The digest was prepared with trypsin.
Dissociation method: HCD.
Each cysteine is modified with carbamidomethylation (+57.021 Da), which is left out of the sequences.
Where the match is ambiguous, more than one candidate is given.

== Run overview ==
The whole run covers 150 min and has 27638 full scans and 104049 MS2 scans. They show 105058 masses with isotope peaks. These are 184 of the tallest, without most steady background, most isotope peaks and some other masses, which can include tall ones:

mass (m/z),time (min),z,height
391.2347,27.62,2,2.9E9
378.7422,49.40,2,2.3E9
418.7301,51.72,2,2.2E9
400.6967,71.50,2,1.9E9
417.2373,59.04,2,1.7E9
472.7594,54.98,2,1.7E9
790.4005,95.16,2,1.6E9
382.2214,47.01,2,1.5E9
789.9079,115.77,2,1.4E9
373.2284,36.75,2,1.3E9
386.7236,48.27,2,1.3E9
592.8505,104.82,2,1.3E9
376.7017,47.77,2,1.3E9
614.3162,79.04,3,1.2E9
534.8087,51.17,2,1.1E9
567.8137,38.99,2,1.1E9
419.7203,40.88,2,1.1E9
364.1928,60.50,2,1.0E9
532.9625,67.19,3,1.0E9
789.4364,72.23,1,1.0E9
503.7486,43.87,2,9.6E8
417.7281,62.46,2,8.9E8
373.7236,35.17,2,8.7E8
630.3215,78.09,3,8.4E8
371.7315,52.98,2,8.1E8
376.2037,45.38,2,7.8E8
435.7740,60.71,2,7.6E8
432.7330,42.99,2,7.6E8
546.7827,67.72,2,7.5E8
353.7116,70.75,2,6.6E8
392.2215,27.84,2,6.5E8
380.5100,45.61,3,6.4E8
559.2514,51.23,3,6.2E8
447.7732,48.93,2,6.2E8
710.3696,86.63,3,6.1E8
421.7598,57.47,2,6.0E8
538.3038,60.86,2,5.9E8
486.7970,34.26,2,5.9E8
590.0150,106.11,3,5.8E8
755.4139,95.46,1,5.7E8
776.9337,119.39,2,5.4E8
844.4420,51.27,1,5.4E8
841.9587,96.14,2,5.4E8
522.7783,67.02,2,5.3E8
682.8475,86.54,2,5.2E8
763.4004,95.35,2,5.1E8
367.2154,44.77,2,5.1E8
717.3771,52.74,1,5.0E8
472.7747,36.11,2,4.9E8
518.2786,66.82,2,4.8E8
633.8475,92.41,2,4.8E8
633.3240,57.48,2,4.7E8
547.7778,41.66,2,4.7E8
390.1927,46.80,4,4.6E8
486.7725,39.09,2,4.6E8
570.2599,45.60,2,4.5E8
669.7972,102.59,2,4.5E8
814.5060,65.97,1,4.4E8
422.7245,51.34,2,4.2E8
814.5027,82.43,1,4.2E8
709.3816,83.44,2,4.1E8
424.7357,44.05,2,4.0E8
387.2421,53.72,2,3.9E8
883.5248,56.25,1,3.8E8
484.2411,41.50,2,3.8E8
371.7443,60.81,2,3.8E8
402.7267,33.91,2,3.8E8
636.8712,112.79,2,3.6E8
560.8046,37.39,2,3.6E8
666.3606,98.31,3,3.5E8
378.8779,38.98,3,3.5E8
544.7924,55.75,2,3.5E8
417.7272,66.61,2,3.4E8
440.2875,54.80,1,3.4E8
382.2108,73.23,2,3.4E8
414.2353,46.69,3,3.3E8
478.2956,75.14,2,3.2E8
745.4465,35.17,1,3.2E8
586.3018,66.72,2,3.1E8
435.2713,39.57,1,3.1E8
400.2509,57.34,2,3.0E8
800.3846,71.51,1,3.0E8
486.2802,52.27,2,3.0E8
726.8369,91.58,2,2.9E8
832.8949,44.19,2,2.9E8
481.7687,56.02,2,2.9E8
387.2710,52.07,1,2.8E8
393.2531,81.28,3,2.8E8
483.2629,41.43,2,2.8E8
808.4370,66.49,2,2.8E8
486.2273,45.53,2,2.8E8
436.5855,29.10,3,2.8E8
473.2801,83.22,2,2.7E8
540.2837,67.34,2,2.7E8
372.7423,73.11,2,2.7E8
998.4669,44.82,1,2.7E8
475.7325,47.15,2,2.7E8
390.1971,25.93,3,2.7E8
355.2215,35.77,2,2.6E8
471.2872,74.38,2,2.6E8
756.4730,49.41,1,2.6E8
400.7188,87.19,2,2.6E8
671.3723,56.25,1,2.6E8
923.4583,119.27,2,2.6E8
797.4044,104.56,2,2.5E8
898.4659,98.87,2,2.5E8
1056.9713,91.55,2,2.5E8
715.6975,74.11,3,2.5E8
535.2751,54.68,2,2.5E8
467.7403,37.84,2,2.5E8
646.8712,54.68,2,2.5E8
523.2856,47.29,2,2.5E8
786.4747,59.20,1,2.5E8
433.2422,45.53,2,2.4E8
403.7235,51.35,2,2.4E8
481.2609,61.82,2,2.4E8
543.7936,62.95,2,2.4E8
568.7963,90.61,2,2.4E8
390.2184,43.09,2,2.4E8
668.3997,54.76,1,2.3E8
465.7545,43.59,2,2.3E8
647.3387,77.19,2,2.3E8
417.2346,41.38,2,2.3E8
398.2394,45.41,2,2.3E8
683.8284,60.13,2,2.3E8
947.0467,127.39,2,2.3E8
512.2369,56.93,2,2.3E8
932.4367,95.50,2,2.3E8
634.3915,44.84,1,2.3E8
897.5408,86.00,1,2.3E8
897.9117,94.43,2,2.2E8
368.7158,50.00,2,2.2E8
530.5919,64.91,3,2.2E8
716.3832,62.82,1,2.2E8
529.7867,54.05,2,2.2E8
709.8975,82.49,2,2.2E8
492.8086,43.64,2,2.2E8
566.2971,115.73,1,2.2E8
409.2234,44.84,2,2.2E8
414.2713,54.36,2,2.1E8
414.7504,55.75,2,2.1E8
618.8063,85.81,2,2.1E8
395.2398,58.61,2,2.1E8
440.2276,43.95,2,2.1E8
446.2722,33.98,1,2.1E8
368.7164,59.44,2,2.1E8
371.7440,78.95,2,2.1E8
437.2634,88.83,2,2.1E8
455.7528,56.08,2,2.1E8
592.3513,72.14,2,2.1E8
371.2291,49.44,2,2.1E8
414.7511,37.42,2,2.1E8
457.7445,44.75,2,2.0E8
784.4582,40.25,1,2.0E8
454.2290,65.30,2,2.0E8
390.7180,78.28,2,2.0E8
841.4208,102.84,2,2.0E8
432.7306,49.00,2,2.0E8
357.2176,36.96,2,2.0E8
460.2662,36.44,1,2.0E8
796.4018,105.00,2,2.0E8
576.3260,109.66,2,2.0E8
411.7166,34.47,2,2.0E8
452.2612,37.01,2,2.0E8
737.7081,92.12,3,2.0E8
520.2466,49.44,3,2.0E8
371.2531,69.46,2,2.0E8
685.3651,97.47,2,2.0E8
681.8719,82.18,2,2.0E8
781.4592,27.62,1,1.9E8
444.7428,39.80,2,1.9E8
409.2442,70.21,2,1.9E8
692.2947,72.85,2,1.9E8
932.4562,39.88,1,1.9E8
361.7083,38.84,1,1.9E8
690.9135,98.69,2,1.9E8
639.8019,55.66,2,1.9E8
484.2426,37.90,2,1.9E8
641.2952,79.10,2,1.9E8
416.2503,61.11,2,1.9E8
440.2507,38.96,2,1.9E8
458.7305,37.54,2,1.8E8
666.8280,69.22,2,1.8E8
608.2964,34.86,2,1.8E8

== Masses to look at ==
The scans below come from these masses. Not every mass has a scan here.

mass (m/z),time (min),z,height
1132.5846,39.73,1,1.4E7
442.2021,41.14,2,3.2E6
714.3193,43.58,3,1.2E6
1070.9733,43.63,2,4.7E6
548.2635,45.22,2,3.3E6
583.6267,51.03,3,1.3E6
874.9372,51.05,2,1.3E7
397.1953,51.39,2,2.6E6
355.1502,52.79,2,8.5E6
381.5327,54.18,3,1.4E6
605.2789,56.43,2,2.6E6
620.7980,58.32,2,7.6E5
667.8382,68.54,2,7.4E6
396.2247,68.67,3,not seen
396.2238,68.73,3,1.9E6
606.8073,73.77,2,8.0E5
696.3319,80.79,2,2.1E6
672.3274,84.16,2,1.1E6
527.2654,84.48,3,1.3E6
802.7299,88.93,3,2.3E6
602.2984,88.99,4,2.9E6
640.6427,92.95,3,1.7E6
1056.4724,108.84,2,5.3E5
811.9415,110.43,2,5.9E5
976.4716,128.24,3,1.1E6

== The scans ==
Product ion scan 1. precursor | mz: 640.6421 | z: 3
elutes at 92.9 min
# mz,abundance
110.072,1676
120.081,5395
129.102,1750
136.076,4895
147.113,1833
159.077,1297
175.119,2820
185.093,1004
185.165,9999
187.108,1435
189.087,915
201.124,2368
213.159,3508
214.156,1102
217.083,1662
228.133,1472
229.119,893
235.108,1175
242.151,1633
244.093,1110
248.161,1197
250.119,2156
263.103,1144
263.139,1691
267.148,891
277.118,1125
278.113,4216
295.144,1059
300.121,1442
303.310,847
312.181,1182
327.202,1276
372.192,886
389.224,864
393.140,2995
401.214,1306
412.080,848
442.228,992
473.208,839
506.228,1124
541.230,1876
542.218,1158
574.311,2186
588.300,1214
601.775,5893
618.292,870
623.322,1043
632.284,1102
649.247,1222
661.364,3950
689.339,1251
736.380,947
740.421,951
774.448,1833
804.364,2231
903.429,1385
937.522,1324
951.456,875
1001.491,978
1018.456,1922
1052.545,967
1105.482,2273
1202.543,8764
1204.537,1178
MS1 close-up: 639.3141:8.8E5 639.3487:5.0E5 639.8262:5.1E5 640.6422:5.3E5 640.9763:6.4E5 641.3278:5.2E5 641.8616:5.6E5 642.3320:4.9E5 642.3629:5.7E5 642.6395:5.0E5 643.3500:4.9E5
Fragment matches: 175.119 y1, 312.181 y2, 574.311 y4, 689.339 y5, 804.364 y6, 903.429 y7, 1018.456 y8, 1105.482 y9, 1202.543 y10, 601.775 y10^2, 213.159 b2, 327.202 b3, 185.165 a2, 185.093 PS internal, 201.124 DL-CO internal, 228.133 IN internal, 229.119 DL internal, 250.119 NY-CO internal, 263.139 YV internal, 278.113 NY internal, 300.121 PSD internal, 393.140 NYD internal, 110.072 imm(H), 136.076 imm(Y)
ID: VINYDLPSDVDDYVHR
P(correct): 99%
Other candidates: -

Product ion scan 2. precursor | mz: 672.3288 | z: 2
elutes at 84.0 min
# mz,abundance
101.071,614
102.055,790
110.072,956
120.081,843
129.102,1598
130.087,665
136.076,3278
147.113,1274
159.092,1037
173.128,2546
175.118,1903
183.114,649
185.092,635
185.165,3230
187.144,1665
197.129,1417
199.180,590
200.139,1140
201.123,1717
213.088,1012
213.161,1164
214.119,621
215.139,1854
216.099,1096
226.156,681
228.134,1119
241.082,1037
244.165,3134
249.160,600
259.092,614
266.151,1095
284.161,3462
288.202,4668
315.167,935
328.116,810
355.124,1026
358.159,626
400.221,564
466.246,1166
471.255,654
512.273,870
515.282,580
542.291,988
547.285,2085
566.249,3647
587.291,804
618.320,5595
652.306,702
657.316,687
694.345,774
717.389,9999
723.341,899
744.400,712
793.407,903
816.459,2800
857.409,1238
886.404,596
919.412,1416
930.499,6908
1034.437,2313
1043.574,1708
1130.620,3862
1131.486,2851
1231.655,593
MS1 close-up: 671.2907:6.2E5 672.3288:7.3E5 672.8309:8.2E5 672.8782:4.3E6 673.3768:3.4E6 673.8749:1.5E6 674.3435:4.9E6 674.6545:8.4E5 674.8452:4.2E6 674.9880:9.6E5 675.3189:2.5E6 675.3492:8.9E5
Fragment matches: 147.113 y1, 400.221 y4, 471.255 y5, 542.291 y6, 657.316 y7, 919.412 y9, 1034.437 y10, 1131.486 y11, 566.249 y11^2, 213.161 b2, 129.102 y1-H2O, 130.087 y1-NH3, 185.165 a2, 120.081 imm(F)
ID: VIPDDFDAAVN(-nh3)GK
P(correct): 70%
Other candidates: -

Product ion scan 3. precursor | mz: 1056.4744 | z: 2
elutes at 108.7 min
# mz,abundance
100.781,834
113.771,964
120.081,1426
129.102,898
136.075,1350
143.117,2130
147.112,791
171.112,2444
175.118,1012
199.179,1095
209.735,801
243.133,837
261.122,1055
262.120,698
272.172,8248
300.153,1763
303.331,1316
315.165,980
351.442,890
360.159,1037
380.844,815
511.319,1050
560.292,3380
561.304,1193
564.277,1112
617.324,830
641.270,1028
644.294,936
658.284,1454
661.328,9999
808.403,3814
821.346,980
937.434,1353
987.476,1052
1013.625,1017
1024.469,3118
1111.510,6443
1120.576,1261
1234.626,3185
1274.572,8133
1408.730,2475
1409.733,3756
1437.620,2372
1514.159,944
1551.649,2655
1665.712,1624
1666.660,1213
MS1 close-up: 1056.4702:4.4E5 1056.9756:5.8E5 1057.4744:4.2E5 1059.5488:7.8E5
Fragment matches: 175.118 y1, 272.172 y2, 564.277 y4, 661.328 y5, 808.403 y6, 937.434 y7, 1024.469 y8, 1111.510 y9, 1274.572 y10, 1437.620 y11, 1551.649 y12, 1665.712 y13, 171.112 b2, 300.153 b3, 644.294 y5-NH3, 658.284 b6-NH3, 821.346 b7-NH3, 143.117 a2, 243.133 LE internal, 261.122 PY internal, 262.120 FN internal, 120.081 imm(F), 136.075 imm(Y)
ID: GLEFNNYYSSEFPYEPR
P(correct): 99%
Other candidates: -

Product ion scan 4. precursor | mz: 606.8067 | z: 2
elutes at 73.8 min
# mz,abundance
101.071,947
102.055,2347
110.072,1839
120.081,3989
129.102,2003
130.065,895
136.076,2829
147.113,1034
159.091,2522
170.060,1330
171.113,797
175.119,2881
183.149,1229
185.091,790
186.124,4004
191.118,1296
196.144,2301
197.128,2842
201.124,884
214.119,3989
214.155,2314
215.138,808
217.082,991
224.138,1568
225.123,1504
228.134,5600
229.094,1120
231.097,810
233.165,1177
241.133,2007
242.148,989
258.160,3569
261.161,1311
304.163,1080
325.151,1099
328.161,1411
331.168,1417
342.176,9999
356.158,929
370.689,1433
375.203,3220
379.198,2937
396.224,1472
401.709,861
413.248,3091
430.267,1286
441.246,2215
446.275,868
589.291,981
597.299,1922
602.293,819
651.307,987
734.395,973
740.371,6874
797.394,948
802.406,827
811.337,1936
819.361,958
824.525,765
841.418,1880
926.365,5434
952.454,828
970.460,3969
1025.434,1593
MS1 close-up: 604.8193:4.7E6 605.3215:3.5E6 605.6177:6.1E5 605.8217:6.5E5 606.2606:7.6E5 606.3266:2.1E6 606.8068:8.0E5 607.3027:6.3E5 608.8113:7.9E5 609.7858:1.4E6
Fragment matches: none made
ID: not identified

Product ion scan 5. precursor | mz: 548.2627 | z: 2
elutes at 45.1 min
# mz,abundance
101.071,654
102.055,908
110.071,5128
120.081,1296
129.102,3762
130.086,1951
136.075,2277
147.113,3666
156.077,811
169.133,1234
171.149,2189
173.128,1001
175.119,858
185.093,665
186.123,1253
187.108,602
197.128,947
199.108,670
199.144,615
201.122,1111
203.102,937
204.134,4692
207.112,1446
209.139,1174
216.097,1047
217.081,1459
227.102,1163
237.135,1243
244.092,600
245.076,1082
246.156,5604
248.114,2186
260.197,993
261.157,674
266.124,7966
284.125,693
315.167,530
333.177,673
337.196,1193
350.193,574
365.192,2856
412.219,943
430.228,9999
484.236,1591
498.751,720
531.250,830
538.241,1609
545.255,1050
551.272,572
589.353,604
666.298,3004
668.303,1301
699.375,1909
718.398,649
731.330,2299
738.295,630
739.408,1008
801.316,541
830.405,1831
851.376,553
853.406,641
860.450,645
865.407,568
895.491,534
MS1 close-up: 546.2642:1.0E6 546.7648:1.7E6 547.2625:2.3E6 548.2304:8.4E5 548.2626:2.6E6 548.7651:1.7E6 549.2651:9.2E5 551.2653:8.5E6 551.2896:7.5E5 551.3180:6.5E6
Fragment matches: 147.113 y1, 204.134 y2, 333.177 y3, 430.228 y4, 545.255 y5, 731.330 y6, 830.405 y7, 484.236 y8^2, 266.124 b3, 365.192 b4, 551.272 b5, 666.298 b6, 129.102 y1-H2O, 130.086 y1-NH3, 186.123 y2-H2O, 187.108 y2-NH3, 315.167 y3-H2O, 412.219 y4-H2O, 248.114 b3-H2O, 101.071 a2, 337.196 a4, 199.108 PE-CO internal, 209.139 HV-CO internal, 227.102 PE internal, 237.135 HV internal, 284.125 PEG internal, 538.241 HVWD internal, 102.055 imm(E), 110.071 imm(H)
ID: GAHVWDPEGK
P(correct): 99%
Other candidates: -

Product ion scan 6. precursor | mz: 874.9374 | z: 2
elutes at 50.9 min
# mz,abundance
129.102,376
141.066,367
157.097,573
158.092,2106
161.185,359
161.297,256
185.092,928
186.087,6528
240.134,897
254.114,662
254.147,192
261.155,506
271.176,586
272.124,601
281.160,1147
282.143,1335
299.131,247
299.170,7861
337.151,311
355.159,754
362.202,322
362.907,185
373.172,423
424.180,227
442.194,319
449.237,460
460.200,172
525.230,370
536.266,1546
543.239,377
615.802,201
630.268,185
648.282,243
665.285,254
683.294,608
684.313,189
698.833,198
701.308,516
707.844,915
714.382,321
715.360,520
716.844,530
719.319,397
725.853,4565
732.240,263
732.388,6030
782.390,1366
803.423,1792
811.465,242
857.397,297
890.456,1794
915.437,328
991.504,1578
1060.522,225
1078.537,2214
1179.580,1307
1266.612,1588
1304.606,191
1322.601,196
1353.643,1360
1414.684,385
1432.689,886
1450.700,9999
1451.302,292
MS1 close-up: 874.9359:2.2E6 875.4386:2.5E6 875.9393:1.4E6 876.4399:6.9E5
Fragment matches: 261.155 y2, 362.202 y3, 449.237 y4, 536.266 y5, 732.388 y7, 803.423 y8, 890.456 y9, 991.504 y10, 1078.537 y11, 1179.580 y12, 1266.612 y13, 1353.643 y14, 1450.700 y15, 725.853 y15^2, 782.390 y16^2, 186.087 b2, 299.170 b3, 129.102 y1-H2O, 714.382 y7-H2O, 715.360 y7-NH3, 1060.522 y11-H2O, 1432.689 y15-H2O, 716.844 y15-H2O^2, 281.160 b3-H2O, 282.143 b3-NH3, 158.092 a2, 271.176 a3, 157.097 PS-CO internal, 185.092 PS internal, 254.114 PSS-H2O internal, 272.124 PSS internal, 373.172 PSST internal, 460.200 PSSTS internal
ID: NALPSSTSTSAPVSSTNK
P(correct): 99%
Other candidates: -

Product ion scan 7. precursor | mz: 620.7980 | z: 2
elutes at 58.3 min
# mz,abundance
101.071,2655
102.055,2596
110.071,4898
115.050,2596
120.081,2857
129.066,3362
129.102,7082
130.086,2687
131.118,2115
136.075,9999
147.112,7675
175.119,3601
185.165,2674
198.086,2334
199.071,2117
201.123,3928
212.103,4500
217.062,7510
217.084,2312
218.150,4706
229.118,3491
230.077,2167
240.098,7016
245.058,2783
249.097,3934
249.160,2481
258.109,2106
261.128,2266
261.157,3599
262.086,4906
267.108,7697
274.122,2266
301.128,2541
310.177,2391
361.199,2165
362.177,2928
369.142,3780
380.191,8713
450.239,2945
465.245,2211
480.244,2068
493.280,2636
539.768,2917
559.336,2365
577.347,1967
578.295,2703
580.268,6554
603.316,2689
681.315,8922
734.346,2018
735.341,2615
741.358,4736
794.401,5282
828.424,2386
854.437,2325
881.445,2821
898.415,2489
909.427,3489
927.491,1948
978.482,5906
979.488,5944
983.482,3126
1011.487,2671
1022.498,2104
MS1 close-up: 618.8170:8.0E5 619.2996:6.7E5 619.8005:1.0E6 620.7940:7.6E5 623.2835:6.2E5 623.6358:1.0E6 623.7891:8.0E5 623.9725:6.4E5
Fragment matches: 147.112 y1, 218.150 y2, 450.239 y4, 578.295 y5, 741.358 y6, 854.437 y7, 983.482 y8, 258.109 b2, 129.102 y1-H2O, 130.086 y1-NH3, 201.123 y2-NH3, 362.177 y6-H2O^2, 240.098 b2-H2O, 369.142 b3-H2O, 102.055 a1, 101.071 imm(Q), 136.075 imm(Y)
ID: EQELYQTMAK
P(correct): 99%
Other candidates: -

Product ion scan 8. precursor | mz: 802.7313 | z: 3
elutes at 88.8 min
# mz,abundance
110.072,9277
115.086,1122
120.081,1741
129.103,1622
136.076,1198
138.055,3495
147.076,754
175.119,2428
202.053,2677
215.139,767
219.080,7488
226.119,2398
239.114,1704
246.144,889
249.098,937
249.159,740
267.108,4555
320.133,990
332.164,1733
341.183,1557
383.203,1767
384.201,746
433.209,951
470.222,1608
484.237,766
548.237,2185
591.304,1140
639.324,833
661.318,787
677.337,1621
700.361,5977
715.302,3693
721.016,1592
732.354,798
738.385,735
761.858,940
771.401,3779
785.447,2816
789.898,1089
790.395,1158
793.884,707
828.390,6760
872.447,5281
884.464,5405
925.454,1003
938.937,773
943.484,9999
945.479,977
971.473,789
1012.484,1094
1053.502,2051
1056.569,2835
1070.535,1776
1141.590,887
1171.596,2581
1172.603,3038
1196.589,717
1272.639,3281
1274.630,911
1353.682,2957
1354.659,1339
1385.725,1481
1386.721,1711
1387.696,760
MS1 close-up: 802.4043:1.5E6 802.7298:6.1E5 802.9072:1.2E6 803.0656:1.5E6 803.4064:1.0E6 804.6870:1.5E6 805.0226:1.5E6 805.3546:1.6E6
Fragment matches: 147.076 y1, 246.144 y2, 383.203 y3, 884.464 y8, 1141.590 y10, 1353.682 y12, 677.337 y12^2, 789.898 y14^2, 1070.535 y19^2, 267.108 b2, 715.302 b6, 828.390 b7, 925.454 b8, 1053.502 b9, 761.858 b13^2, 1012.484 b18^2, 732.354 y13-H2O^2, 249.098 b2-H2O, 320.133 b3-H2O, 239.114 a2, 341.183 PDK internal, 384.201 VFH internal, 470.222 PDKE internal, 639.324 PGTVFH internal, 110.072 imm(H), 120.081 imm(F), 790.395 y14^2 M+1
ID: HEATFELPQPDKEPGTVFHVQ
P(correct): 99%
Other candidates: -

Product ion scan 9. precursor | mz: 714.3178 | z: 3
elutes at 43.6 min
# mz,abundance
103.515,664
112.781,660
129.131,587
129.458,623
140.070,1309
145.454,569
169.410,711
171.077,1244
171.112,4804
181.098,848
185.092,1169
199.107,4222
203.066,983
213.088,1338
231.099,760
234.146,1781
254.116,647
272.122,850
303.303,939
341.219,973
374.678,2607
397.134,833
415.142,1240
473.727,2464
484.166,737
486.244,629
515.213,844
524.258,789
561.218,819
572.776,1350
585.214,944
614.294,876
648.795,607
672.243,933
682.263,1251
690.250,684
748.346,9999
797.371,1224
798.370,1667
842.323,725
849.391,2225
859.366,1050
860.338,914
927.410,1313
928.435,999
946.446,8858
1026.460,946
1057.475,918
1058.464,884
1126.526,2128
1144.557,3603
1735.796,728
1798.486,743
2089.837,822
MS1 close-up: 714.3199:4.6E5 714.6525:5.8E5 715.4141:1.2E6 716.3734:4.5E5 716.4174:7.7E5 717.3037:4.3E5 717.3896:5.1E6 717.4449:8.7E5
Fragment matches: 234.146 y2, 748.346 y7, 374.678 y7^2, 849.391 y8, 946.446 y9, 473.727 y9^2, 524.258 y10^2, 1144.557 y11, 572.776 y11^2, 231.099 b2, 928.435 y9-H2O, 1126.526 y11-H2O, 614.294 y12-H2O^2, 213.088 b2-H2O, 415.142 b4-H2O, 690.250 b7-H2O, 171.112 TP-CO internal, 181.098 TP-H2O internal, 185.092 PS internal, 199.107 TP internal, 203.066 SD internal, 515.213 PSTND internal
ID: ETSDSTSTSTPTPTPSTNDSK
P(correct): 90%
Other candidates: -

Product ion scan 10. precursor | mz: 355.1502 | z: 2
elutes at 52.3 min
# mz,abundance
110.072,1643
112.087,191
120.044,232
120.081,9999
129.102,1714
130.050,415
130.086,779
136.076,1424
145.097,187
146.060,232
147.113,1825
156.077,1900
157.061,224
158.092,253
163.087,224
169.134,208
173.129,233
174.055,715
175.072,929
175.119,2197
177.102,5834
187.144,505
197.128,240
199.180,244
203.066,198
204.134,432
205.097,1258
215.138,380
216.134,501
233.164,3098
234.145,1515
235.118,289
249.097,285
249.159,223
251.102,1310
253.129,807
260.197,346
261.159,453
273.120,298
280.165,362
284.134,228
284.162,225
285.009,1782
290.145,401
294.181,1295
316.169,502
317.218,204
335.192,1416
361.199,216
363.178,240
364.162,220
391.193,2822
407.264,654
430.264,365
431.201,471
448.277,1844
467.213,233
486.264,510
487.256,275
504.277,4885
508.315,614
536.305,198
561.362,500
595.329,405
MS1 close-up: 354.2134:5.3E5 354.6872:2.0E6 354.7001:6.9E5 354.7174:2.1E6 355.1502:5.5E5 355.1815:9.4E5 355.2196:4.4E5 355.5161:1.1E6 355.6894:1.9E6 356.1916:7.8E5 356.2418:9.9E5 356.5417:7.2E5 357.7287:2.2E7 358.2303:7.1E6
Fragment matches: none made
ID: unassigned

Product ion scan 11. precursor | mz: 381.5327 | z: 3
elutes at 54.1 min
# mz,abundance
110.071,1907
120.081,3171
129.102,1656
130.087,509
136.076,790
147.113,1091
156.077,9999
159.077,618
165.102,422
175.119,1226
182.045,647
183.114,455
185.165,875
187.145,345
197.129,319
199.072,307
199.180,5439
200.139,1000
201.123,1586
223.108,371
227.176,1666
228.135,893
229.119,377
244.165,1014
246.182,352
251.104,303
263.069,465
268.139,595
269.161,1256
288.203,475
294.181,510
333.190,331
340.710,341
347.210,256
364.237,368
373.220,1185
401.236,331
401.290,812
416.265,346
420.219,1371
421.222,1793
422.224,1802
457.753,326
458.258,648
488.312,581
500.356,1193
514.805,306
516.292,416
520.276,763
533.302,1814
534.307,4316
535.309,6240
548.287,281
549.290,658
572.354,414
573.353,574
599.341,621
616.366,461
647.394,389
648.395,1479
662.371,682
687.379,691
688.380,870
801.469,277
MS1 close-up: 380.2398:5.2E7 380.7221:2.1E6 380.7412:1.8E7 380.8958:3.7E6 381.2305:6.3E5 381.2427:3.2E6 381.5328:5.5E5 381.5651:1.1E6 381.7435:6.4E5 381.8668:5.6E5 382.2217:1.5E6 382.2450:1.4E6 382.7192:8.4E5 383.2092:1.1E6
Fragment matches: 147.113 y1, 294.181 y2, 520.276 y4, 422.224 y7^2, 229.119 b2, 129.102 y1-H2O, 130.087 y1-NH3, 201.123 a2, 110.071 imm(H), 120.081 imm(F)
ID: IDASVHPEFK
P(correct): 70%
Other candidates: -

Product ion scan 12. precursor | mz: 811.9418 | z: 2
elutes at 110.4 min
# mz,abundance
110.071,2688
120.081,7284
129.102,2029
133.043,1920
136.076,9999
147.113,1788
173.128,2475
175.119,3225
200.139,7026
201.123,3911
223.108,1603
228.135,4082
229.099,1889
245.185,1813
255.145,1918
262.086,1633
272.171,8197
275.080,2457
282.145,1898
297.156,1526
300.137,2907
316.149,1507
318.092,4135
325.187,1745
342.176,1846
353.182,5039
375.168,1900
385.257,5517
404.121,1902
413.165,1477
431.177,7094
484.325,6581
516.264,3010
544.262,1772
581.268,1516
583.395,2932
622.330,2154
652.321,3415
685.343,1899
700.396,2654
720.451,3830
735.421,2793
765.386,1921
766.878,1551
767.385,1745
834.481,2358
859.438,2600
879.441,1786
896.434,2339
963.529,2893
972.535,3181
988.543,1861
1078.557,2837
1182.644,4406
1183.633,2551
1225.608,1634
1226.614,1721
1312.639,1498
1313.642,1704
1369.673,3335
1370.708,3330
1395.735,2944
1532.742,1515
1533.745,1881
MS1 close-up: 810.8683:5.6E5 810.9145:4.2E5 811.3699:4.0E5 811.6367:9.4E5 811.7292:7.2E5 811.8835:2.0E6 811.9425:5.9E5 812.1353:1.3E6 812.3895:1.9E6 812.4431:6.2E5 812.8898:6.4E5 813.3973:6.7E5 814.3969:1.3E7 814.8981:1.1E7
Fragment matches: 147.113 y1, 622.330 y6, 735.421 y7, 834.481 y8, 1182.644 y11, 1395.735 y14, 228.135 b2, 342.176 b4, 129.102 y1-H2O, 1078.557 y10-NH3, 200.139 a2, 120.081 imm(F)
ID: NLGGVSNFVISSITSK
P(correct): 90%
Other candidates: -

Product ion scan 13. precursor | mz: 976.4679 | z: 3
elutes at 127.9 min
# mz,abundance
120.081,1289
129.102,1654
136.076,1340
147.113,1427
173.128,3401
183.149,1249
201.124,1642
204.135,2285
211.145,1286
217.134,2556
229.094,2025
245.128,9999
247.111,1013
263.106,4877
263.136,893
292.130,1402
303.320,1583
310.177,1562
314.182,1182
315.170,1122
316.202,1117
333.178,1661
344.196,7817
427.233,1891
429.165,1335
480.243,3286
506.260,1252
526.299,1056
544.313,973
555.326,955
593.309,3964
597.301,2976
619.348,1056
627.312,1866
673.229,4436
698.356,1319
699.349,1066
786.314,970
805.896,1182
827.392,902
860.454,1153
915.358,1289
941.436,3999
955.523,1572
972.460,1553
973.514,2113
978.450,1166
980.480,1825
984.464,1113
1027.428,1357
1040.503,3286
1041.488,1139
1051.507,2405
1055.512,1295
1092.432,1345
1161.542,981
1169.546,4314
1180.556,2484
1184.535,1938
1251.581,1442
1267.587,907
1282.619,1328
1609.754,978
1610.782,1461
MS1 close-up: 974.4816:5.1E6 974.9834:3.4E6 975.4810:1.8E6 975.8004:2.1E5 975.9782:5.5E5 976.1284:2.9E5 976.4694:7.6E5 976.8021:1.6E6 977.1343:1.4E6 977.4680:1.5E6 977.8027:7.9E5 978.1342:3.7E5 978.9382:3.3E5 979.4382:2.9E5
Fragment matches: 147.113 y1, 204.135 y2, 333.178 y3, 480.243 y4, 627.312 y5, 698.356 y6, 827.392 y7, 941.436 y8, 1040.503 y9, 1169.546 y10, 1282.619 y11, 506.260 b4, 619.348 b5, 860.454 b8, 129.102 y1-H2O, 315.170 y3-H2O, 955.523 b9-H2O, 673.229 PSEDED internal, 120.081 imm(F), 136.076 imm(Y)
ID: ITYQLGPSLPSEDEDIEVNEAFFEGK
P(correct): 99%
Other candidates: -

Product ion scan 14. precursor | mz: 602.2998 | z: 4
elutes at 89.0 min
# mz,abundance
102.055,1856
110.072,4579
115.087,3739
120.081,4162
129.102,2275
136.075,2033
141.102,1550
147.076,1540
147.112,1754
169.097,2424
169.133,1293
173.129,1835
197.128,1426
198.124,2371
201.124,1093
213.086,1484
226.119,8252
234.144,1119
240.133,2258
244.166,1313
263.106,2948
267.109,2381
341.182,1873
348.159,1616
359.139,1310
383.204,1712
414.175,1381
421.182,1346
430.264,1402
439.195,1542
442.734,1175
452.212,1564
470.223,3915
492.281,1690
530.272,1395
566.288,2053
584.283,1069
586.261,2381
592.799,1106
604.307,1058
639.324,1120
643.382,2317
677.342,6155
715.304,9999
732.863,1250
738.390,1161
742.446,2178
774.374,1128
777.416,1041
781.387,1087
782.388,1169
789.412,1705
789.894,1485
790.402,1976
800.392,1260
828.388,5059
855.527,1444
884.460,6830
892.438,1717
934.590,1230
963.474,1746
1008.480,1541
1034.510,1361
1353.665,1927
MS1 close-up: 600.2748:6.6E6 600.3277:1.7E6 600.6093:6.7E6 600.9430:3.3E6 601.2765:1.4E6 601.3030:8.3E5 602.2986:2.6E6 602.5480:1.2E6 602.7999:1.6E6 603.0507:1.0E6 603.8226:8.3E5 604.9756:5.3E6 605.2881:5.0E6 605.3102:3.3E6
The same neutral mass as scan 8, in a different charge state and at about the same time. The peaks in common include that scan's b6, b7, y1, y3, y8, y12, y12^2 and y14^2.
Fragment matches: 147.076 y1, 383.204 y3, 530.272 y4, 884.460 y8, 442.734 y8^2, 1353.665 y12, 677.342 y12^2, 789.894 y14^2, 267.109 b2, 439.195 b4, 586.261 b5, 715.304 b6, 828.388 b7, 732.863 y13-NH3^2, 781.387 y14-NH3^2, 421.182 b4-H2O, 800.392 a7, 341.182 PDK internal, 470.223 PDKE internal, 639.324 PGTVFH internal, 102.055 imm(E), 110.072 imm(H), 120.081 imm(F), 790.402 y14^2 M+1
ID: HEATFELPQPDKEPGTVFHVQ
P(correct): 99%
Other candidates: -

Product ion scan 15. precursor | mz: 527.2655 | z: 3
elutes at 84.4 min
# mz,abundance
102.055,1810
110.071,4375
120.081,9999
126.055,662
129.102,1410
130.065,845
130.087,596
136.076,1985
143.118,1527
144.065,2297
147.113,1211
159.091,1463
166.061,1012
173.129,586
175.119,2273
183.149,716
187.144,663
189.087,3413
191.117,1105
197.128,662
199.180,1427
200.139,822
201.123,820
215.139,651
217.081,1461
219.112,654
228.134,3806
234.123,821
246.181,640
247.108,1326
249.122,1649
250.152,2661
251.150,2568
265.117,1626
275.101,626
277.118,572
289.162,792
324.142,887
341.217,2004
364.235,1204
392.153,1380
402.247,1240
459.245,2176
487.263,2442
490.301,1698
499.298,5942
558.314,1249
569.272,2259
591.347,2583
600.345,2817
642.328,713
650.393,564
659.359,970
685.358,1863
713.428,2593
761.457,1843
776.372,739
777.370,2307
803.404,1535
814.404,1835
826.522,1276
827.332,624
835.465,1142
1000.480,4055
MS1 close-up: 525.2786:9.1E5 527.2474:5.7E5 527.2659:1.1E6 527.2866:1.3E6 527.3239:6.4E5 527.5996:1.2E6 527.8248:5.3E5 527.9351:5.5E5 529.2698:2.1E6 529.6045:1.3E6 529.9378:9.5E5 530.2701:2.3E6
Fragment matches: 175.119 y1, 289.162 y2, 402.247 y3, 499.298 y4, 250.152 y4^2, 685.358 y6, 814.404 y7, 1000.480 y8, 569.272 y9^2, 217.081 b2, 189.087 a2, 364.235 IIH internal, 102.055 imm(E), 110.071 imm(H), 159.091 imm(W)
ID: DTIIHWEGEPINR
P(correct): 99%
Other candidates: -

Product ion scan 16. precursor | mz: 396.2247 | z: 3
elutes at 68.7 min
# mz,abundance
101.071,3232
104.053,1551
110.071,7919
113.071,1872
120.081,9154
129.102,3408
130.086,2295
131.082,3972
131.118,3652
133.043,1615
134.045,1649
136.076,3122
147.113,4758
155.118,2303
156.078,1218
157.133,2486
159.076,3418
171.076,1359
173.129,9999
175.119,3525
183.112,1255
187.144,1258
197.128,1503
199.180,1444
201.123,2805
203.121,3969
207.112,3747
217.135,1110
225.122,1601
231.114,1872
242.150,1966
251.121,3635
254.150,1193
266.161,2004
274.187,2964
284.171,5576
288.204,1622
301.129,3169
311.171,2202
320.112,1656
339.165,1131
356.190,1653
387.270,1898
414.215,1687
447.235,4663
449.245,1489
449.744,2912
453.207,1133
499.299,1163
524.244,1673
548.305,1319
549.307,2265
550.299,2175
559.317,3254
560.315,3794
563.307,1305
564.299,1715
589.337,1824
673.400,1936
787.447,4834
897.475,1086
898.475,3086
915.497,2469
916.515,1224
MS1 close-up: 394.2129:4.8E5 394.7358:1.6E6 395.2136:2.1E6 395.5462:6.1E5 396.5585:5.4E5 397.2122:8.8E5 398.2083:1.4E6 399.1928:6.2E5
Fragment matches: 147.113 y1, 284.171 y2, 447.235 y3, 560.315 y4, 673.400 y5, 787.447 y6, 915.497 y7, 159.076 b2, 129.102 y1-H2O, 130.086 y1-NH3, 266.161 y2-H2O, 898.475 y7-NH3, 449.744 y7-NH3^2, 549.307 y9-H2O^2, 254.150 b3-H2O, 131.082 a2, 356.190 LQN internal, 414.215 LYH internal, 101.071 imm(Q), 110.071 imm(H), 136.076 imm(Y)
ID: ASLQNLLYHK
P(correct): 99%
Other candidates: -

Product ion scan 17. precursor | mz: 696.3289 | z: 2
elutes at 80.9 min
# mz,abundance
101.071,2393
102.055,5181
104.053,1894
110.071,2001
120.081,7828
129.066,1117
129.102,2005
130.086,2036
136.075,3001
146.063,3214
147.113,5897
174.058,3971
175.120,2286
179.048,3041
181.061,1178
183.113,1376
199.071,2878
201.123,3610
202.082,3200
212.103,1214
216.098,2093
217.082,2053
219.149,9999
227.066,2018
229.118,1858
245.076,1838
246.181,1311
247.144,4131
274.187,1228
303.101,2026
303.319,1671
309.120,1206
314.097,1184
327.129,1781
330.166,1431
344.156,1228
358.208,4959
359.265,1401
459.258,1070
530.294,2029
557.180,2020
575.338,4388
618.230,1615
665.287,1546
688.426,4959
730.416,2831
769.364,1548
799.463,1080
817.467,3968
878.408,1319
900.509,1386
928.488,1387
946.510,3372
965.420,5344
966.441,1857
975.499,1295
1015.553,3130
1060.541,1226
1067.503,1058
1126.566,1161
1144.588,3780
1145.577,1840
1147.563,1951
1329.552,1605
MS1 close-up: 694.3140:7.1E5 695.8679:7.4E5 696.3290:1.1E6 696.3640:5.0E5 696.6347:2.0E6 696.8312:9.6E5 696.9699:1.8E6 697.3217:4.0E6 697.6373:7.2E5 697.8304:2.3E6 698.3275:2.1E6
Fragment matches: 147.113 y1, 246.181 y2, 359.265 y3, 575.338 y5, 688.426 y6, 817.467 y7, 946.510 y8, 1060.541 y9, 245.076 b2, 129.102 y1-H2O, 130.086 y1-NH3, 799.463 y7-H2O, 928.488 y8-H2O, 227.066 b2-H2O, 314.097 b3-H2O, 557.180 b5-H2O, 102.055 a1, 217.082 a2, 330.166 ELS internal
ID: EDSNEELSELVK
P(correct): 99%
Other candidates: -

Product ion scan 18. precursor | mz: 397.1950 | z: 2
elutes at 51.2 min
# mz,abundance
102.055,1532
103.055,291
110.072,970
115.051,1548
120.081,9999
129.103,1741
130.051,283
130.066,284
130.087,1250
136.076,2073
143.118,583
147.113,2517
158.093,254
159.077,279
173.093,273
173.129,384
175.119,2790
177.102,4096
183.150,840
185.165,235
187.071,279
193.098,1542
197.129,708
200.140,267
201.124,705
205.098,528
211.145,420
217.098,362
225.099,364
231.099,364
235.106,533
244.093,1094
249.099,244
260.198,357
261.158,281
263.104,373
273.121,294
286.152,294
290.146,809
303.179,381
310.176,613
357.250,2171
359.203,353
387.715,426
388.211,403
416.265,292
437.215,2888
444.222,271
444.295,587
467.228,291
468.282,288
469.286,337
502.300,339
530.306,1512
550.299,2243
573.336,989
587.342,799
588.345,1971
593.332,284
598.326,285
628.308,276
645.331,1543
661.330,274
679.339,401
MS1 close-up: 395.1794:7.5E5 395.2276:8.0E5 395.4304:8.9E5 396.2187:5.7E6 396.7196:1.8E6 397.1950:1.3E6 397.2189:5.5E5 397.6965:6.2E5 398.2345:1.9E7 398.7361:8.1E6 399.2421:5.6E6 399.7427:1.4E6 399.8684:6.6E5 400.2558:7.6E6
Fragment matches: 175.119 y1, 290.146 y2, 437.215 y3, 550.299 y4, 679.339 y5, 115.051 b2, 244.093 b3, 158.093 y1-NH3, 273.121 y2-NH3, 661.330 y5-H2O, 102.055 imm(E), 120.081 imm(F)
ID: GGELFDR
P(correct): 98%
Other candidates: -

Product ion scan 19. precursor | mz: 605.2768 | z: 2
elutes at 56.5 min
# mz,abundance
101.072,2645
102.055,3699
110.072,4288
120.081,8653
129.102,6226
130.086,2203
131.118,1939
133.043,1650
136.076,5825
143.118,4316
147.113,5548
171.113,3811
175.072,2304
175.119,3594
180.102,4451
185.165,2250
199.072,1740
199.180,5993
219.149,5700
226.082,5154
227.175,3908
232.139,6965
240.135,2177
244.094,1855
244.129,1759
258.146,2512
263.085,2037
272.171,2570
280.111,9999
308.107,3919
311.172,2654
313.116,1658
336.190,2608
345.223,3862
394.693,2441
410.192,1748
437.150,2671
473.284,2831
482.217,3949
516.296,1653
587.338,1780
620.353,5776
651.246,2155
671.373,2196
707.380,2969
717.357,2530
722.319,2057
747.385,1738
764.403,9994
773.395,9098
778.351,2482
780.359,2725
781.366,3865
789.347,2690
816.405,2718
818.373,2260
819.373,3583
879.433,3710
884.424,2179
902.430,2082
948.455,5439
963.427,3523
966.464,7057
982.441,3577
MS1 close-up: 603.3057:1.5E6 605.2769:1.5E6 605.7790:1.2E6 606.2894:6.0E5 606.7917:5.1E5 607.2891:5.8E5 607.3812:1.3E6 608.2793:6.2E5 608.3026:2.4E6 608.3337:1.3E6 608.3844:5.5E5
Fragment matches: 175.119 y1, 232.139 y2, 345.223 y3, 473.284 y4, 620.353 y5, 707.380 y6, 764.403 y7, 879.433 y8, 966.464 y9, 244.094 b2, 747.385 y7-NH3, 948.455 y9-H2O, 226.082 b2-H2O, 313.116 b3-H2O, 102.055 a1, 101.072 imm(Q), 120.081 imm(F)
ID: ENSDGSFQIGR
P(correct): 99%
Other candidates: -

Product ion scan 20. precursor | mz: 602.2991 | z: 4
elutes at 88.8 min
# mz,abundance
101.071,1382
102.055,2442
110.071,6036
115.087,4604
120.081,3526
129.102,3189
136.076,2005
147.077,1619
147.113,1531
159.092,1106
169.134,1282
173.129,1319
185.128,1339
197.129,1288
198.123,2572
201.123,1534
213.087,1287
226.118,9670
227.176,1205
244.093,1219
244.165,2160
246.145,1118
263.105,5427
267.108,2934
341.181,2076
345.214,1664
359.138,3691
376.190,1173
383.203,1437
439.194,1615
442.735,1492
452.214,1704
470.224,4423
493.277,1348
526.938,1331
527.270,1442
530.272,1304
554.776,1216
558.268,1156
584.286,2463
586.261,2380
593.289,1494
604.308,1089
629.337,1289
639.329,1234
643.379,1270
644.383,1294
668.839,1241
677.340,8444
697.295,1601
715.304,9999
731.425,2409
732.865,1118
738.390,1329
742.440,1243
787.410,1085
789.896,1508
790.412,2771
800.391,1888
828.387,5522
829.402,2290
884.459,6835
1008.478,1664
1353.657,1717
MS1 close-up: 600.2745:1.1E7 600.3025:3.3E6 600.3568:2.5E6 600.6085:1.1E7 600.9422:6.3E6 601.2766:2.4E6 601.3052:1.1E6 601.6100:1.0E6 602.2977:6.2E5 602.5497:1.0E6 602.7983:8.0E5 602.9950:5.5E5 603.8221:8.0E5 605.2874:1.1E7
Same precursor as scan 14 and at about the same time. Recurring here: that scan's y1, y3, y4, y8, y8^2, y12, y12^2 and y14^2.
Fragment matches: 147.077 y1, 246.145 y2, 383.203 y3, 530.272 y4, 629.337 y5, 787.410 y7, 884.459 y8, 442.735 y8^2, 1353.657 y12, 677.340 y12^2, 789.896 y14^2, 526.938 y14^3, 267.108 b2, 439.194 b4, 586.261 b5, 715.304 b6, 828.387 b7, 593.289 b16^3, 668.839 y12-NH3^2, 732.865 y13-NH3^2, 697.295 b6-H2O, 558.268 a5, 800.391 a7, 173.129 TV-CO internal, 198.123 PQ-CO internal, 201.123 TV internal, 213.087 PD internal, 226.118 PQ internal, 341.181 PDK internal, 470.224 PDKE internal, 101.071 imm(Q), 102.055 imm(E), 110.071 imm(H), 120.081 imm(F), 527.270 y14^3 M+1
ID: HEATFELPQPDKEPGTVFHVQ
P(correct): 99%
Other candidates: -

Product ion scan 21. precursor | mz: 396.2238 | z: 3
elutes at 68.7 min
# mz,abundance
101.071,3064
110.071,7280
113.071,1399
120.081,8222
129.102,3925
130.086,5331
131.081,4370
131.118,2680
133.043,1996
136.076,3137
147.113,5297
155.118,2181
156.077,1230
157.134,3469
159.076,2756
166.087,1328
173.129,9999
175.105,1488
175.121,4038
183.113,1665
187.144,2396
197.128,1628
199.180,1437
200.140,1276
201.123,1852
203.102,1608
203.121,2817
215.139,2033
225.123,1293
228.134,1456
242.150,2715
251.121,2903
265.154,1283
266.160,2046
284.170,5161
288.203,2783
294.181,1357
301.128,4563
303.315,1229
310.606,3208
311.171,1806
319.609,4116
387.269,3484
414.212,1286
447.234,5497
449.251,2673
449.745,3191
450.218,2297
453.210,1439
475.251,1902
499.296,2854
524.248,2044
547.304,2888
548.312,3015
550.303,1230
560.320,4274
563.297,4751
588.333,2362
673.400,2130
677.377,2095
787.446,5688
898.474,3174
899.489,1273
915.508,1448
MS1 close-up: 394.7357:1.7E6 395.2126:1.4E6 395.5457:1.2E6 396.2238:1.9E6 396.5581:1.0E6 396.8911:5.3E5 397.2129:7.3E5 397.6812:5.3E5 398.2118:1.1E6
Same precursor as scan 16 and at about the same time. Recurring here: scan 16's b2, y1, y2, y3, y4, y5, y6 and y7.
Fragment matches: 147.113 y1, 284.170 y2, 447.234 y3, 560.320 y4, 673.400 y5, 787.446 y6, 915.508 y7, 159.076 b2, 129.102 y1-H2O, 130.086 y1-NH3, 266.160 y2-H2O, 898.474 y7-NH3, 449.745 y7-NH3^2, 131.081 a2, 414.212 LYH internal, 101.071 imm(Q), 110.071 imm(H), 136.076 imm(Y)
ID: ASLQNLLYHK
P(correct): 99%
Other candidates: -

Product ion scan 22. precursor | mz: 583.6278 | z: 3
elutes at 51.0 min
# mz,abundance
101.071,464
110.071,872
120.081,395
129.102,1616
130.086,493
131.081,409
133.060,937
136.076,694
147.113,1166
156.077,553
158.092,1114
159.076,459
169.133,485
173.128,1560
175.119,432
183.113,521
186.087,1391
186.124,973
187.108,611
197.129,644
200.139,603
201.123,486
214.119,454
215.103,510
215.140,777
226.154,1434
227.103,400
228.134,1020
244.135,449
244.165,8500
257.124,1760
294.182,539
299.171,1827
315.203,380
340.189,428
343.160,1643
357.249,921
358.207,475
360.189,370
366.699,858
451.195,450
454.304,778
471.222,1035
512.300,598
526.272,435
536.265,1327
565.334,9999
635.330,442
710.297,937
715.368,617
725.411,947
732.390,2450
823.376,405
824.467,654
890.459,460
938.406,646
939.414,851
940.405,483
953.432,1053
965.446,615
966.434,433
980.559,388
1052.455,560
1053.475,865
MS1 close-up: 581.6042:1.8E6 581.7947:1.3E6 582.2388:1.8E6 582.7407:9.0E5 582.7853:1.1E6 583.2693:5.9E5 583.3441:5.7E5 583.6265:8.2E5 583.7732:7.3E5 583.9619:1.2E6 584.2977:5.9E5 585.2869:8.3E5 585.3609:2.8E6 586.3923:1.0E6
The same neutral mass as scan 6, in a different charge state and at about the same time. The peaks in common include scan 6's b2, b3, y5, y7 and y9.
Fragment matches: 147.113 y1, 131.081 y2^2, 536.265 y5, 635.330 y6, 732.390 y7, 366.699 y7^2, 890.459 y9, 186.087 b2, 299.171 b3, 129.102 y1-H2O, 130.086 y1-NH3, 715.368 y7-NH3, 158.092 a2
ID: NALPSSTSTSAPVSSTNK
P(correct): 90%
Other candidates: -

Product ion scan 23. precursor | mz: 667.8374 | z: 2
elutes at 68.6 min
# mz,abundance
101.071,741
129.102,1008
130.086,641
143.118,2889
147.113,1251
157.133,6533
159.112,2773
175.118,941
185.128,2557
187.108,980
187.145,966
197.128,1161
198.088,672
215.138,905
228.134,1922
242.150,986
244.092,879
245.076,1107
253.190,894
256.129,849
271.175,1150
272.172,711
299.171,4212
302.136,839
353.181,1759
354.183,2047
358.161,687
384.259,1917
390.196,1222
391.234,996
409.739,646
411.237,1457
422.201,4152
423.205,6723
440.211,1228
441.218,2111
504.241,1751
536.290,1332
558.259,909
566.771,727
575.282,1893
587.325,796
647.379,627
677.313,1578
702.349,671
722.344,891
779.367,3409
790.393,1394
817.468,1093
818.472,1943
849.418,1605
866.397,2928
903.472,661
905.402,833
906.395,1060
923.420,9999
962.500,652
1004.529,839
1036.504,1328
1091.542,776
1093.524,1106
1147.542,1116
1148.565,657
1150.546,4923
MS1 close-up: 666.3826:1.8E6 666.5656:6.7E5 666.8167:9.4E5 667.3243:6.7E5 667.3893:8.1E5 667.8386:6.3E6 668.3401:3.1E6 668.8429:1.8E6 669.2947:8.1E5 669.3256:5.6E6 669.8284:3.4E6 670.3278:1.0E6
Fragment matches: 147.113 y1, 390.196 y3, 504.241 y4, 575.282 y5, 722.344 y6, 779.367 y7, 866.397 y8, 923.420 y9, 1036.504 y10, 1093.524 y11, 1150.546 y12, 185.128 b2, 242.150 b3, 299.171 b4, 129.102 y1-H2O, 130.086 y1-NH3, 905.402 y9-H2O, 906.395 y9-NH3, 566.771 y12-H2O^2, 157.133 a2, 271.175 a4, 228.134 LGG internal, 244.092 NE internal
ID: ALGGLGSGFANNEK
P(correct): 99%
Other candidates: -

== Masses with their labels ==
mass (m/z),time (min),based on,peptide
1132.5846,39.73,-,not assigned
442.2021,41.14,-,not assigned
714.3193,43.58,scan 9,ETSDSTSTSTPTPTPSTNDSK
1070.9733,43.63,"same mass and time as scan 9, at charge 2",ETSDSTSTSTPTPTPSTNDSK
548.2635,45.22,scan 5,GAHVWDPEGK
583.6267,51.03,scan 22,NALPSSTSTSAPVSSTNK
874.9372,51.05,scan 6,NALPSSTSTSAPVSSTNK
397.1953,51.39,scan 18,GGELFDR
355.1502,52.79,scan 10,not assigned
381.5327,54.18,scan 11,IDASVHPEFK (uncertain)
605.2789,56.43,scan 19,ENSDGSFQIGR
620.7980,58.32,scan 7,EQELYQTMAK
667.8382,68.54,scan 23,ALGGLGSGFANNEK
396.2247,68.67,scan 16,ASLQNLLYHK
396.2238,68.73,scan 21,ASLQNLLYHK
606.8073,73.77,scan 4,not assigned
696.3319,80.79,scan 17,EDSNEELSELVK
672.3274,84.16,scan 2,VIPDDFDAAVN(-nh3)GK (uncertain)
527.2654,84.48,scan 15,DTIIHWEGEPINR
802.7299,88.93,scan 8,HEATFELPQPDKEPGTVFHVQ
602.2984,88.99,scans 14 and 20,HEATFELPQPDKEPGTVFHVQ
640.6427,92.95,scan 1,VINYDLPSDVDDYVHR
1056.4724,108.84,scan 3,GLEFNNYYSSEFPYEPR
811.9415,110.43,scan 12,NLGGVSNFVISSITSK
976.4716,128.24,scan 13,ITYQLGPSLPSEDEDIEVNEAFFEGK